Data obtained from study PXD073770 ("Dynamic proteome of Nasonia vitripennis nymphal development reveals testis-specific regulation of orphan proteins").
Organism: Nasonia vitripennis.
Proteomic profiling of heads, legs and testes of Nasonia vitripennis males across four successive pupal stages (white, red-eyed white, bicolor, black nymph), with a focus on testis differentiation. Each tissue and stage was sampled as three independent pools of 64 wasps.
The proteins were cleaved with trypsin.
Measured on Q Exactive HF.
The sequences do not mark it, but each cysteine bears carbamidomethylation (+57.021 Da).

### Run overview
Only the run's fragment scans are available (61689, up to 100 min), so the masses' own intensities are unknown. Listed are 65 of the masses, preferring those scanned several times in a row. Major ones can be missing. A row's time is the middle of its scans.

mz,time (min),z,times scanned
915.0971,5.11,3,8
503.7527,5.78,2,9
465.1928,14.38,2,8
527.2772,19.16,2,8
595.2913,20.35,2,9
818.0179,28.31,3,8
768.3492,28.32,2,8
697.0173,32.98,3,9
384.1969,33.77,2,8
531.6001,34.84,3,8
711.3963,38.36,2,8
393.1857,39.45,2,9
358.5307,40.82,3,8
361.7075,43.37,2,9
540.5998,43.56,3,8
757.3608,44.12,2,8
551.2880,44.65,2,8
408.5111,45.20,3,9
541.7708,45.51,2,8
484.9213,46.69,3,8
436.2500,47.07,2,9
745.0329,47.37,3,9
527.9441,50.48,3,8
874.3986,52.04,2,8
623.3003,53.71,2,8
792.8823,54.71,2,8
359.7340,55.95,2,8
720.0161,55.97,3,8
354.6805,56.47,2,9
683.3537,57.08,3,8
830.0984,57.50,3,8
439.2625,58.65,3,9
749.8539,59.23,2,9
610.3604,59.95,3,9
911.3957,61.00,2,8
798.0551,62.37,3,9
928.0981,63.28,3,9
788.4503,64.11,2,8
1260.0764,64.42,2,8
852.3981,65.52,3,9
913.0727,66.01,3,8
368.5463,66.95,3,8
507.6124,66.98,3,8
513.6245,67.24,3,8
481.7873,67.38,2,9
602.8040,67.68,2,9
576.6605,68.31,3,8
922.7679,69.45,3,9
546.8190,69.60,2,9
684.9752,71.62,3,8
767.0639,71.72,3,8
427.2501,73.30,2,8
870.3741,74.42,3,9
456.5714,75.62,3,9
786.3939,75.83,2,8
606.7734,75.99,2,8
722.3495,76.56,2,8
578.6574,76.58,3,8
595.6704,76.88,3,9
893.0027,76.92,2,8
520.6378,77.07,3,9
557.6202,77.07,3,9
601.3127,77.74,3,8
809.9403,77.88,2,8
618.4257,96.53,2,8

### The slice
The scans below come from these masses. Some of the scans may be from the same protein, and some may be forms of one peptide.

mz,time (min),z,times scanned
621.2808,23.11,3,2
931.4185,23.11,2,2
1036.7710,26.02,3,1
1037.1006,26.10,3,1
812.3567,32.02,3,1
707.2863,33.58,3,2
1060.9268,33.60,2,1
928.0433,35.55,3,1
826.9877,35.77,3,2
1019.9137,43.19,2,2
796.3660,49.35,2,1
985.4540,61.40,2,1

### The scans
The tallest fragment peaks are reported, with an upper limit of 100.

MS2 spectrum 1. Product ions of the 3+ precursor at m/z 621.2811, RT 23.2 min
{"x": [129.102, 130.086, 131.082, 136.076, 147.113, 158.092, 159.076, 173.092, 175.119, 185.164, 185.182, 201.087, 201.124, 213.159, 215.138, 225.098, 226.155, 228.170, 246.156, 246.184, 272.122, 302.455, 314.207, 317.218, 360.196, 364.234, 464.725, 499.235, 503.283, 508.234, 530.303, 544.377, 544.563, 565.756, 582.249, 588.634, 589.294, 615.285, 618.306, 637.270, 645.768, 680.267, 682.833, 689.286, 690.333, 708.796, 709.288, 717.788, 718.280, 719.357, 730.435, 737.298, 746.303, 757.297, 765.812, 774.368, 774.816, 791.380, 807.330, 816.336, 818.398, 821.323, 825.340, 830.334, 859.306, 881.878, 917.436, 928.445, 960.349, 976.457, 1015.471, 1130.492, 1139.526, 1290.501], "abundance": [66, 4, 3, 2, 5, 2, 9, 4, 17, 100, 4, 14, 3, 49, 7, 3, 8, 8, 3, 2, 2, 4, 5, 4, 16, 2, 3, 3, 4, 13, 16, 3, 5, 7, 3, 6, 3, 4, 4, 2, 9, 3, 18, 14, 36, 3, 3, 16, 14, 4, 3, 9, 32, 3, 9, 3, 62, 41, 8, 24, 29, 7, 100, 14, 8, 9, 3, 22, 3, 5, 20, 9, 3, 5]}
Marked peaks:
131.082  internal TG-CO
158.092  y1-NH3
159.076  internal TG
175.119  y1
185.164  a2
213.159  b2
215.138  internal LT
225.098  internal SH
246.156  y2
314.207  b3
360.196  y3
464.725  y8 2+
499.235  y9-H2O 2+
508.234  y9 2+
530.303  y5
565.756  y10 2+
615.285  precursor-H2O 3+
645.768  y11 2+
680.267  y12-H2O 2+
689.286  y12 2+
690.333  y6
708.796  y13-H2O 2+
709.288  y13-NH3 2+
717.788  y13 2+
737.298  y14-H2O 2+
746.303  y14 2+
765.812  y15-H2O 2+
774.368  y7-NH3
774.816  y15 2+
791.380  y7
816.336  y16-H2O 2+
825.340  y16 2+
881.878  y17 2+
928.445  y8
1015.471  y9
1130.492  y10
Top candidate: VLTGGGSCDSHTCGINAR
Probability: 99%
Could also be: none

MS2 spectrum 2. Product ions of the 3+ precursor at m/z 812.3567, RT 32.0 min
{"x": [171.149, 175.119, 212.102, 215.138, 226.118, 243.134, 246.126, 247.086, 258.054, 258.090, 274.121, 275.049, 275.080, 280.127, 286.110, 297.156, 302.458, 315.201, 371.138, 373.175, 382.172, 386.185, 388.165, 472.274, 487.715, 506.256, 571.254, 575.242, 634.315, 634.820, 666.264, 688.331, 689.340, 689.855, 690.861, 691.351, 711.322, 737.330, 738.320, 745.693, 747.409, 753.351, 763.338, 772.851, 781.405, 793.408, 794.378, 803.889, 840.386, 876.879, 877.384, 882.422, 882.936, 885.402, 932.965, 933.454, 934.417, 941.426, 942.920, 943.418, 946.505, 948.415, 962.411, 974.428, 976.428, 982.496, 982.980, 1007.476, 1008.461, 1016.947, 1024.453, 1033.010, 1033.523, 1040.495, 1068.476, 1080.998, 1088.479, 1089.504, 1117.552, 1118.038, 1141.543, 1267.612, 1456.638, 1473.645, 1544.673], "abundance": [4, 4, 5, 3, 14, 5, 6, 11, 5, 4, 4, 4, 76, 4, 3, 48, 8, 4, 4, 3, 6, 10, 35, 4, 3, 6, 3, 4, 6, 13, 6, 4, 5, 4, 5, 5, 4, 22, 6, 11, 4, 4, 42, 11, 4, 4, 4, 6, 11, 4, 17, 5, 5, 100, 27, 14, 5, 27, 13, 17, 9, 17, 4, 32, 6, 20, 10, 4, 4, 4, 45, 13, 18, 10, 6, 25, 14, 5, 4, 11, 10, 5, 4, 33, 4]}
Marked peaks:
212.102  internal NP
226.118  internal PQ
246.126  internal CI-CO
247.086  a2
258.054  b2-NH3
258.090  internal PC
274.121  internal CI
275.080  b2
297.156  internal PQA
371.138  b3-NH3
373.175  y7-H2O 2+
382.172  y7 2+
386.185  internal PCK
388.165  b3
487.715  y9 2+
506.256  y5
666.264  b5
711.322  internal PCKNPN
737.330  y13 2+
763.338  y7
772.851  y14 2+
876.879  b15-NH3 2+
877.384  y8
885.402  b15 2+
934.417  y17-NH3 2+
942.920  y17 2+
943.418  y17 2+ M+1
962.411  b8
974.428  y9
1024.453  y18 2+
1080.998  y19 2+
1088.479  y10
1456.638  y13-NH3
1473.645  y13
1544.673  y14
Top candidate: NCIYDPQAPCKNPNPCGSNTK
Probability: 99%
Could also be: none

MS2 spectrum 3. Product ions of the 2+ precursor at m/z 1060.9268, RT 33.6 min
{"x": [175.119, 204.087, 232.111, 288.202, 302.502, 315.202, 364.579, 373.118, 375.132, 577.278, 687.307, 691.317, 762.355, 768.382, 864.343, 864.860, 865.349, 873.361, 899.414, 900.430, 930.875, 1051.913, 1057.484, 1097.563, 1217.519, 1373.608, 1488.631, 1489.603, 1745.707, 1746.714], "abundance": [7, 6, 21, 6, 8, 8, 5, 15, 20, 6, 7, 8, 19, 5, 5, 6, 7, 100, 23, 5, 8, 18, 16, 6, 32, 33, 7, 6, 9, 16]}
Marked peaks:
175.119  y1
232.111  a2
288.202  y2
373.118  internal DPC
375.132  b3
577.278  y4
687.307  y12 2+
691.317  y5
762.355  y6
873.361  y15 2+
899.414  y7
930.875  y16 2+
1051.913  precursor-NH3 2+
1057.484  y9
1217.519  y10
1373.608  y12
1488.631  y13
1745.707  y15
1746.714  y15 M+1
Top candidate: CVDPCDGVCGTHANCELR as its M+1 isotope
Probability: 99%
Could also be: none

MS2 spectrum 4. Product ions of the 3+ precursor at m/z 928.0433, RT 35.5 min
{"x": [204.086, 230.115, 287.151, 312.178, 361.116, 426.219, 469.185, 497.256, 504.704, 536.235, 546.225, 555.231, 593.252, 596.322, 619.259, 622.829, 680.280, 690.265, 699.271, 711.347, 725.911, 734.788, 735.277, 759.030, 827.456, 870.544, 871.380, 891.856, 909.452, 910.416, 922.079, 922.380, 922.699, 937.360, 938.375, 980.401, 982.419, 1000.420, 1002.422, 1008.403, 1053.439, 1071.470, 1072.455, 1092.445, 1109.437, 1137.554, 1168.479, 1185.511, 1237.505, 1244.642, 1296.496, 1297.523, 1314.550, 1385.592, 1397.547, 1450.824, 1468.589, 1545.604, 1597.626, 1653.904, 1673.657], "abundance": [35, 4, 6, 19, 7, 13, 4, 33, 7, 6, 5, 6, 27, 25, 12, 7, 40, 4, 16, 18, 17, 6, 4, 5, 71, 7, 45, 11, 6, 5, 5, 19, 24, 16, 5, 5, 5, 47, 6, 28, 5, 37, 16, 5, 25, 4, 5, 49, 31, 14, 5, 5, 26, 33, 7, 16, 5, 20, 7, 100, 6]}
Marked peaks:
230.115  internal TQ
287.151  b2-NH3
312.178  y2
361.116  internal CAE
426.219  y3
469.185  b7 2+
497.256  y4
504.704  b8 2+
536.235  y9 2+
546.225  b9-H2O 2+
555.231  b9 2+
593.252  b4
596.322  y5
619.259  b10 2+
680.280  b5
690.265  b11-H2O 2+
699.271  b11 2+
711.347  y6
734.788  b12 2+
871.380  y7
891.856  b15 2+
922.380  precursor-NH3 3+
937.360  b7
980.401  a8
982.419  y8-H2O
1000.420  y8
1008.403  b8
1053.439  y9-H2O
1071.470  y9
1092.445  b9-NH3
1109.437  b9
1168.479  y10-NH3
1185.511  y10
1237.505  b10
1297.523  y11-NH3
1314.550  y11
1385.592  y12
1397.547  b11
1468.589  b12
1545.604  y13
1597.626  b13
1673.657  y14
Top candidate: FRCESPCATQCAENAECDVANHR
Probability: 99%
Could also be: none

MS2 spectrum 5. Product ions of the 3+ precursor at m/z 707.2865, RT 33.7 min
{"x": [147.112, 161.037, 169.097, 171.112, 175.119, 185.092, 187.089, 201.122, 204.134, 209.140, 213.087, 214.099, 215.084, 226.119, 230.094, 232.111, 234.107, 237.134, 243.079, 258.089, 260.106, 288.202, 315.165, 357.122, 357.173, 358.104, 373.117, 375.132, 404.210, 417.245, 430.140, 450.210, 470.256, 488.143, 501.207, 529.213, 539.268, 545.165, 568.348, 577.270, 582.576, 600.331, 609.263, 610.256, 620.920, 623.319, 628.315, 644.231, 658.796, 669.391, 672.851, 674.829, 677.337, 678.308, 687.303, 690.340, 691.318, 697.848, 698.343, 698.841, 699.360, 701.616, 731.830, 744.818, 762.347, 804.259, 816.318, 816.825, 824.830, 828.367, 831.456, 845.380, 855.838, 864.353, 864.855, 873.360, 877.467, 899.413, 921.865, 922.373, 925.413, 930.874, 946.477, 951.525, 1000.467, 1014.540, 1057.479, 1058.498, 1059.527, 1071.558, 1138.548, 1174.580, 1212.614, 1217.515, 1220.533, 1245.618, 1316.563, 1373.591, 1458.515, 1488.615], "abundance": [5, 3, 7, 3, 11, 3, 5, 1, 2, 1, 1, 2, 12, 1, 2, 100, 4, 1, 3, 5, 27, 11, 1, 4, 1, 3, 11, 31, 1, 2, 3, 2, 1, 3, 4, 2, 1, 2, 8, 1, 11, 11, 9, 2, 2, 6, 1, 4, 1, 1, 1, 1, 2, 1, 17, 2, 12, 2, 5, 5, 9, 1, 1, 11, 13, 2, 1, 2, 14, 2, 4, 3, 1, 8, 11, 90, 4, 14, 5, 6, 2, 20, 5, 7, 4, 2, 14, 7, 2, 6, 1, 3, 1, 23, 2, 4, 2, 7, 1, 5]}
Marked peaks:
175.119  y1
185.092  internal DP-CO
213.087  internal DP
230.094  internal PC-CO
232.111  a2
258.089  internal PC
260.106  b2
288.202  y2
357.122  b3-H2O
373.117  internal DPC
375.132  b3
417.245  y3
430.140  internal PCDG
450.210  y7 2+
488.143  internal DPCD
577.270  y4
582.576  y15 3+
609.263  y10 2+
620.920  y16 3+
658.796  y11 2+
678.308  y12-H2O 2+
687.303  y12 2+
691.318  y5
701.616  precursor-NH3 3+
744.818  y13 2+
762.347  y6
804.259  b7
816.318  y14-NH3 2+
816.825  y14-NH3 2+ M+1
824.830  y14 2+
864.353  y15-H2O 2+
864.855  y15-NH3 2+
873.360  y15 2+
899.413  y7
921.865  y16-H2O 2+
922.373  y16-NH3 2+
930.874  y16 2+
1000.467  y8
1057.479  y9
1217.515  y10
1316.563  y11
1373.591  y12
1488.615  y13
Top candidate: CVDPCDGVCGTHANCELR
Probability: 99%
Could also be: none

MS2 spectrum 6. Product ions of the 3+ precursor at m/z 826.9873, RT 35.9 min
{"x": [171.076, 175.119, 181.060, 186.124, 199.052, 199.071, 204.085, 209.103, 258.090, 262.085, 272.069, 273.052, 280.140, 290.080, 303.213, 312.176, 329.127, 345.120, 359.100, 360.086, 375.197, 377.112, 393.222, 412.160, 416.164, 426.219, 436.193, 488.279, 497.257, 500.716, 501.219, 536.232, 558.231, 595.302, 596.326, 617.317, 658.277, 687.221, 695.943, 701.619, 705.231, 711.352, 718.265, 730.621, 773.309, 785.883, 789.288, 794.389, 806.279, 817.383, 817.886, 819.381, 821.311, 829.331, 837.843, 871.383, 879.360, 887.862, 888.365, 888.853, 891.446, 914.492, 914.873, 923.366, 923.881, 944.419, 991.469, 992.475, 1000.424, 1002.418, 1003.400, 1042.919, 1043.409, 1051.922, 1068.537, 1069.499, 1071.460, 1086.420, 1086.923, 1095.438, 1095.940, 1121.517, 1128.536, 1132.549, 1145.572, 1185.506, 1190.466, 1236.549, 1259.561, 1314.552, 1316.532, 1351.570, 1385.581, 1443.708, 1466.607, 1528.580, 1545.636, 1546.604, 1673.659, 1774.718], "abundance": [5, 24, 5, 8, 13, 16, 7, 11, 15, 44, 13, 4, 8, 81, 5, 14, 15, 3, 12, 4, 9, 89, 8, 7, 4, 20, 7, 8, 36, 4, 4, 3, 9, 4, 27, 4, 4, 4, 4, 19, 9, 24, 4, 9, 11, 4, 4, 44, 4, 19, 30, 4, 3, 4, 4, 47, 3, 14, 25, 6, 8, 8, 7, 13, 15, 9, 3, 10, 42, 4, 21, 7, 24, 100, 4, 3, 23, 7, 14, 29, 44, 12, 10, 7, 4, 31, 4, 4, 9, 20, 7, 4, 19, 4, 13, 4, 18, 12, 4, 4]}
Relative to scan 4, the neutral mass is about 303.17 Da lighter. Shared peaks include scan 4's y7, y8, y9, y9 2+, y10, y11, y12 and y14. Moved by the same mass: scan 4's b4 to 290.080 (b2 here), b5 to 377.112 (b3 here), b8 to 705.231 (b6 here), b9 to 806.279 (b7 here).
Marked peaks:
175.119  y1
258.090  internal PC
262.085  a2
272.069  b2-H2O
290.080  b2
312.176  y2
329.127  internal PCA
345.120  internal SPC
359.100  b3-H2O
377.112  b3
426.219  y3
436.193  y7 2+
497.257  y4
500.716  y8 2+
501.219  y8 2+ M+1
536.232  y9 2+
558.231  internal PCATQ
596.326  y5
687.221  b6-H2O
701.619  y18 3+
705.231  b6
711.352  y6
718.265  internal PCATQC
773.309  y13 2+
806.279  b7
821.311  precursor-NH3 3+
871.383  y7
887.862  y15 2+
888.365  y15 2+ M+1
914.873  y16-NH3 2+
1000.424  y8
1003.400  y17 2+
1042.919  y18-H2O 2+
1043.409  y18-NH3 2+
1051.922  y18 2+
1071.460  y9
1086.923  y19-NH3 2+
1095.438  y19 2+
1095.940  y19 2+ M+1
1185.506  y10
1314.552  y11
1385.581  y12
1528.580  y13-NH3
1673.659  y14
1774.718  y15
Top candidate: CESPCATQCAENAECDVANHR
Probability: 99%
Could also be: none

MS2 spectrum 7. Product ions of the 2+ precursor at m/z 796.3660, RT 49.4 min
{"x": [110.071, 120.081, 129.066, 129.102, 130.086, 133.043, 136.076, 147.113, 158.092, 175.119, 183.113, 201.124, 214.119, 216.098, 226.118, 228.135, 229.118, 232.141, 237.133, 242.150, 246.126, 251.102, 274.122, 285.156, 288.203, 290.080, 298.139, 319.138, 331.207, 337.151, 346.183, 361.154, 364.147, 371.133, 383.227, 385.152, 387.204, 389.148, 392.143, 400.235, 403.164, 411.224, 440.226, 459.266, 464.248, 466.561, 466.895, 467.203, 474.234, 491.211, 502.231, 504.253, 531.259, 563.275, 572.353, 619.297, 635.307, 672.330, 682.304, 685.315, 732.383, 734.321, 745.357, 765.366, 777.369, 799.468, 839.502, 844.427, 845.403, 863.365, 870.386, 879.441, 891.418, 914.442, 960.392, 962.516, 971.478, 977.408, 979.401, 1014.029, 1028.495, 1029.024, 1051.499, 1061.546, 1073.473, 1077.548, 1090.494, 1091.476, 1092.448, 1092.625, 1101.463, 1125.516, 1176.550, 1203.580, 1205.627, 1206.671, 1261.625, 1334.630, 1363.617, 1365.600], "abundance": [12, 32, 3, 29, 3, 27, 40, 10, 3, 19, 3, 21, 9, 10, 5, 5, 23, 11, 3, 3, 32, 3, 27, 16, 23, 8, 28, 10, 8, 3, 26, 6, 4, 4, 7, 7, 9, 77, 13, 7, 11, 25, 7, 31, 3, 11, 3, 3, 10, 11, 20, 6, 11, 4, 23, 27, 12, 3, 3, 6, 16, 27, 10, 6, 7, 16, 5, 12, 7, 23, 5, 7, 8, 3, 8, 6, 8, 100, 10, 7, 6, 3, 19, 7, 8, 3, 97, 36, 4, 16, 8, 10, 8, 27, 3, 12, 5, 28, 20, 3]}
Marked peaks:
133.043  imm C(cam)
158.092  y1-NH3
175.119  y1
201.124  a2
229.118  b2
285.156  internal IGN
346.183  y3
361.154  a3
371.133  b3-H2O
385.152  internal ECI-H2O
387.204  internal CII
389.148  b3
403.164  internal ECI
459.266  y4
474.234  a4
502.231  b4
619.297  y5
682.304  y11 2+
734.321  y6
863.365  y7
960.392  y8-NH3
977.408  y8
1073.473  y9-NH3
1090.494  y9
1203.580  y10
1363.617  y11
Top candidate: VECIINEDCIGNR
Probability: 99%
Could also be: none

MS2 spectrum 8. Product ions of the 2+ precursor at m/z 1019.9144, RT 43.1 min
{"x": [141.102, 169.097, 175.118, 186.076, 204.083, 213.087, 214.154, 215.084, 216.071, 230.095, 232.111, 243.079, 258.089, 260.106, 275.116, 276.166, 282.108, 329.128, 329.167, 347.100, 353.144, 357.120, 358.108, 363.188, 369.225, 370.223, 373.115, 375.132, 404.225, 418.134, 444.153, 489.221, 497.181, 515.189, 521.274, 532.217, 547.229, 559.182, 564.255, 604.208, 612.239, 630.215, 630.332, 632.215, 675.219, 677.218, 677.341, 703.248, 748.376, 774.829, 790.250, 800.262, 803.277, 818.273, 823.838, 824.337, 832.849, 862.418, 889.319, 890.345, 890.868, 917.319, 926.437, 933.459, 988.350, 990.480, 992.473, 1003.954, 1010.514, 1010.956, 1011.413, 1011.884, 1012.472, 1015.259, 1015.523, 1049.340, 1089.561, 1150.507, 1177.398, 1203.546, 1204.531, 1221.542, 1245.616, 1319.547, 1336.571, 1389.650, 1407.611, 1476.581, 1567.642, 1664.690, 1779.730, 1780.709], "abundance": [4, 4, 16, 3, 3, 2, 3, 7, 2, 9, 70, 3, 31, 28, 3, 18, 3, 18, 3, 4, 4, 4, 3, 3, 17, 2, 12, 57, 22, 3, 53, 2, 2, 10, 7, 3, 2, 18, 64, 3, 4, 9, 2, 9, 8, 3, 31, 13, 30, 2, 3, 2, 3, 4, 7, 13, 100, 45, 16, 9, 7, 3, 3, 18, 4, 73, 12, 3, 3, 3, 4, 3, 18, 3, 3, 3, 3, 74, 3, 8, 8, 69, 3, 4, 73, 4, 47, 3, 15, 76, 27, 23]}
Marked peaks:
175.118  y1
213.087  internal DP
230.095  internal PC-CO
232.111  a2
258.089  internal PC
260.106  b2
276.166  y2
329.128  internal PCA
347.100  internal CAD
357.120  b3-H2O
373.115  internal DPC
375.132  b3
404.225  y3
444.153  internal DPCA
515.189  internal PCADA
547.229  y4-NH3
564.255  y4
632.215  b5
675.219  internal PCADAC
677.341  y5
703.248  b6
748.376  y6
800.262  b7-H2O
818.273  b7
823.838  y15-H2O 2+
824.337  y15-NH3 2+
832.849  y15 2+
862.418  y7
889.319  b8
933.459  y8
990.480  y9
1049.340  b9
1150.507  y10
1177.398  b11
1203.546  y11-H2O
1204.531  y11-NH3
1221.542  y11
1319.547  y12-NH3
1336.571  y12
1407.611  y13
1567.642  y14
1664.690  y15
1779.730  y16
Top candidate: CVDPCADACGANALCQTR
Probability: 99%
Could also be: none

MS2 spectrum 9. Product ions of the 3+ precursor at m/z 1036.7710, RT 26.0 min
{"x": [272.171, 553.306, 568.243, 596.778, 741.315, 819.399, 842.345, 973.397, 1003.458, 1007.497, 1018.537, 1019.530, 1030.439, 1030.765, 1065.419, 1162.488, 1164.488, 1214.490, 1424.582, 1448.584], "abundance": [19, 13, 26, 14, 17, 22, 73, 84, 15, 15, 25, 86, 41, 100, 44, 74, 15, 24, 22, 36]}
Marked peaks:
553.306  b5
596.778  b10 2+
741.315  b12 2+
842.345  b14 2+
973.397  b16 2+
1162.488  y10
1424.582  y12
Top candidate: GRPLEGCRHECESDFDCPSHLSCSSK as its M+1 isotope
Probability: 60%
Could also be: none

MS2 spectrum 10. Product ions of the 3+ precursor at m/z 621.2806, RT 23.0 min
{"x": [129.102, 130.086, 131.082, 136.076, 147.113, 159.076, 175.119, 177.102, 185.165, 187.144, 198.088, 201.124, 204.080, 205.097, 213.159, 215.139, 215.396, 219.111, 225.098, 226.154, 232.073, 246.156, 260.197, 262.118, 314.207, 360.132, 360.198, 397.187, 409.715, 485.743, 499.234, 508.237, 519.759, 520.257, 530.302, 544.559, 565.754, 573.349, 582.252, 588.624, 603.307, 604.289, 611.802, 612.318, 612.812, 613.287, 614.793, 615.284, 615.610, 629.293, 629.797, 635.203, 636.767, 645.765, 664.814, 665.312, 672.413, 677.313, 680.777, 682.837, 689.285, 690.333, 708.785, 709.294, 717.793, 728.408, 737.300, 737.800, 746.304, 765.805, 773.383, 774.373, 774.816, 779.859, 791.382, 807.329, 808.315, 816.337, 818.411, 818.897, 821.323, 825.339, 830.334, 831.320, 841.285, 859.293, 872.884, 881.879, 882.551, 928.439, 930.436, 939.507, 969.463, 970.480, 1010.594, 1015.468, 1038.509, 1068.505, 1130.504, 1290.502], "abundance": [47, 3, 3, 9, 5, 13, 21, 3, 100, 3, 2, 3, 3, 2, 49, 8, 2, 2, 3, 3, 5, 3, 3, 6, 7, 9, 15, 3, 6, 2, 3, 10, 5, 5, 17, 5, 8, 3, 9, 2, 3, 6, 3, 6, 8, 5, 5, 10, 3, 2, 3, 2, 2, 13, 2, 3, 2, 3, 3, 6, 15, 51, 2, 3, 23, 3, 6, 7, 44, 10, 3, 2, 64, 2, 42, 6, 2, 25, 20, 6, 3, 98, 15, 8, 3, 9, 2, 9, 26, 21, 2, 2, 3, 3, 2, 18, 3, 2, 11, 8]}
Same precursor as scan 1 and at about the same time. Shared peaks include scan 1's y10 2+, y11 2+, y12 2+, y13 2+, y14 2+, y15 2+, y16 2+ and y17 2+.
Marked peaks:
131.082  internal TG-CO
159.076  internal TG
175.119  y1
185.165  a2
187.144  internal LT-CO
213.159  b2
215.139  internal LT
225.098  internal SH
246.156  y2
314.207  b3
360.198  y3
499.234  y9-H2O 2+
508.237  y9 2+
530.302  y5
565.754  y10 2+
615.610  precursor-NH3 3+
636.767  y11-H2O 2+
645.765  y11 2+
680.777  y12-NH3 2+
689.285  y12 2+
690.333  y6
708.785  y13-H2O 2+
717.793  y13 2+
737.300  y14-H2O 2+
737.800  y14-H2O 2+ M+1
746.304  y14 2+
765.805  y15-H2O 2+
774.816  y15 2+
791.382  y7
816.337  y16-H2O 2+
825.339  y16 2+
872.884  y17-H2O 2+
881.879  y17 2+
928.439  y8
1015.468  y9
1130.504  y10
Top candidate: VLTGGGSCDSHTCGINAR
Probability: 99%
Could also be: none

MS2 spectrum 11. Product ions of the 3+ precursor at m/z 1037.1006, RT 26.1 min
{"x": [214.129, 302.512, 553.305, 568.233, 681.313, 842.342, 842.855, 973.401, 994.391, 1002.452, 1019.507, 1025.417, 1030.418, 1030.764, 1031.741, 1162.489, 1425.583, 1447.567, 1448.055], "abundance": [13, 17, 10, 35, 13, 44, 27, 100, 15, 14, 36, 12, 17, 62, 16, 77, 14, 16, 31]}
Marked peaks:
214.129  b2
553.305  b5
568.233  y5
681.313  y6
842.342  b14 2+
973.401  b16 2+
1002.452  y9
1030.418  precursor-H2O 3+
1030.764  precursor-NH3 3+
1162.489  y10
1447.567  y24 2+
Top candidate: GRPLEGCRHECESDFDCPSHLSCSSK as its M+2 isotope
Probability: 90%
Could also be: none

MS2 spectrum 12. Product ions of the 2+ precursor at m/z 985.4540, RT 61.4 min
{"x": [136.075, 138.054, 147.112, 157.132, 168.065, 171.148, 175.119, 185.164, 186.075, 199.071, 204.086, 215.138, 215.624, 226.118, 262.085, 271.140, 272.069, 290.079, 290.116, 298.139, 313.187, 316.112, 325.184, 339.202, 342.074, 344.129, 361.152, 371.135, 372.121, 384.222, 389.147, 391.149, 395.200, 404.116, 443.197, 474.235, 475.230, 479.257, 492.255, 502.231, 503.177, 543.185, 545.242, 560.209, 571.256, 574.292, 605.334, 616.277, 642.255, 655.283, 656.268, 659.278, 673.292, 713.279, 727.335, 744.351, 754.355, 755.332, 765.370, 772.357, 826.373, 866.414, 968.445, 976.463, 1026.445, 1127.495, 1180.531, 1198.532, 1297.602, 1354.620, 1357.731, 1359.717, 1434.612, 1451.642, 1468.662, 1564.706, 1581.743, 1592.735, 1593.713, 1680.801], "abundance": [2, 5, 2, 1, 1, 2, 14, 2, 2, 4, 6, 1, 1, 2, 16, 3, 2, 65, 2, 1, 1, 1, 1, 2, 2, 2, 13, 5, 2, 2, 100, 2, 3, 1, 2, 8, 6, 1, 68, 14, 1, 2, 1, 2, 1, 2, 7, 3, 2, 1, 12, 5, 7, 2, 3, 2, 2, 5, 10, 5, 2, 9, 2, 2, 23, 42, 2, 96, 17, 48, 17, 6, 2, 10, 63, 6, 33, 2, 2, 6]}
Marked peaks:
136.075  imm Y
175.119  y1
262.085  a2
271.140  internal NGV
272.069  b2-H2O
290.079  b2
361.152  a3
371.135  b3-H2O
384.222  internal VING
389.147  b3
395.200  y3
474.235  a4
475.230  y4-NH3
492.255  y4
502.231  b4
605.334  y5
616.277  b5
655.283  b6-H2O
656.268  b6-NH3
673.292  b6
754.355  b7-H2O
755.332  b7-NH3
765.370  y6
772.357  b7
826.373  b8-NH3
866.414  y7
1026.445  y8
1127.495  y9
1180.531  y10-H2O
1198.532  y10
1297.602  y11
1354.620  y12
1451.642  y13-NH3
1468.662  y13
1564.706  y14-NH3
1581.743  y14
1680.801  y15
Top candidate: CEVINGVATCTCLPGYR
Probability: 99%
Could also be: none

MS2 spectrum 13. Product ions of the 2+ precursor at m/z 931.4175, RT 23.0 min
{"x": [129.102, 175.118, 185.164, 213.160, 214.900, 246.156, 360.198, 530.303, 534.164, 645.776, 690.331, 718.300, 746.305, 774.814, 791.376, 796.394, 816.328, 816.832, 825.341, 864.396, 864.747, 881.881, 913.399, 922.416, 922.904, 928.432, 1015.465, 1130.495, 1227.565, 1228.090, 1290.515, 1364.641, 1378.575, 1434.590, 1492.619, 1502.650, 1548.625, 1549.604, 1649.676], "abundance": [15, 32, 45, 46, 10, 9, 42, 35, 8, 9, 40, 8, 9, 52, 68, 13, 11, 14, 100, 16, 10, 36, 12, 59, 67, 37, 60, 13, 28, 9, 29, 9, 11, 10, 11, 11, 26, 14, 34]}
The same neutral mass as scan 10, in a different charge state and at about the same time. Shared peaks include scan 10's y8, y9, y10, y11 2+, y14 2+, y15 2+, y16 2+ and y17 2+.
Marked peaks:
175.118  y1
185.164  a2
213.160  b2
246.156  y2
360.198  y3
530.303  y5
645.776  y11 2+
690.331  y6
746.305  y14 2+
774.814  y15 2+
791.376  y7
816.328  y16-H2O 2+
816.832  y16-NH3 2+
825.341  y16 2+
881.881  y17 2+
922.416  precursor-H2O 2+
922.904  precursor-NH3 2+
928.432  y8
1015.465  y9
1130.495  y10
1290.515  y11
1434.590  y13
1502.650  b15
1548.625  y15
1649.676  y16
Top candidate: VLTGGGSCDSHTCGINAR
Probability: 99%
Could also be: none

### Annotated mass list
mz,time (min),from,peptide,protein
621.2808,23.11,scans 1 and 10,VLTGGGSCDSHTCGINAR,EGF-like domain-containing protein (A0A7M7H6K5)
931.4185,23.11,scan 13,VLTGGGSCDSHTCGINAR,EGF-like domain-containing protein (A0A7M7H6K5)
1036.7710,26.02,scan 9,GRPLEGCRHECESDFDCPSHLSCSSK as its M+1 isotope (uncertain),"EGF-like domain-containing protein (A0A7M7H6K5), if the peptide is right"
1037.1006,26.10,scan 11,GRPLEGCRHECESDFDCPSHLSCSSK as its M+2 isotope,EGF-like domain-containing protein (A0A7M7H6K5)
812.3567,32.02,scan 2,NCIYDPQAPCKNPNPCGSNTK,EGF-like domain-containing protein (A0A7M7H6K5)
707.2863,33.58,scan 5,CVDPCDGVCGTHANCELR,EGF-like domain-containing protein (A0A7M7H6K5)
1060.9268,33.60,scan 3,CVDPCDGVCGTHANCELR as its M+1 isotope,EGF-like domain-containing protein (A0A7M7H6K5)
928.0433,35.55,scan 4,FRCESPCATQCAENAECDVANHR,EGF-like domain-containing protein (A0A7M7H6K5)
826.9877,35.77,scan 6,CESPCATQCAENAECDVANHR,EGF-like domain-containing protein (A0A7M7H6K5)
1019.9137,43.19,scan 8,CVDPCADACGANALCQTR,EGF-like domain-containing protein (A0A7M7H6K5)
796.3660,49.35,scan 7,VECIINEDCIGNR,EGF-like domain-containing protein (A0A7M7H6K5)
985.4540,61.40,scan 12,CEVINGVATCTCLPGYR,EGF-like domain-containing protein (A0A7M7H6K5)

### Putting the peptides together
- Scans 1, 2, 3, 4, 5, 6, 7, 8, 10, 11, 12 and 13: 9 peptides of EGF-like domain-containing protein (A0A7M7H6K5). These scans cover residues 29-46, 73-85, 92-109, 128-214 and 253-270 of its 416 residues. Scan 9 may belong here too.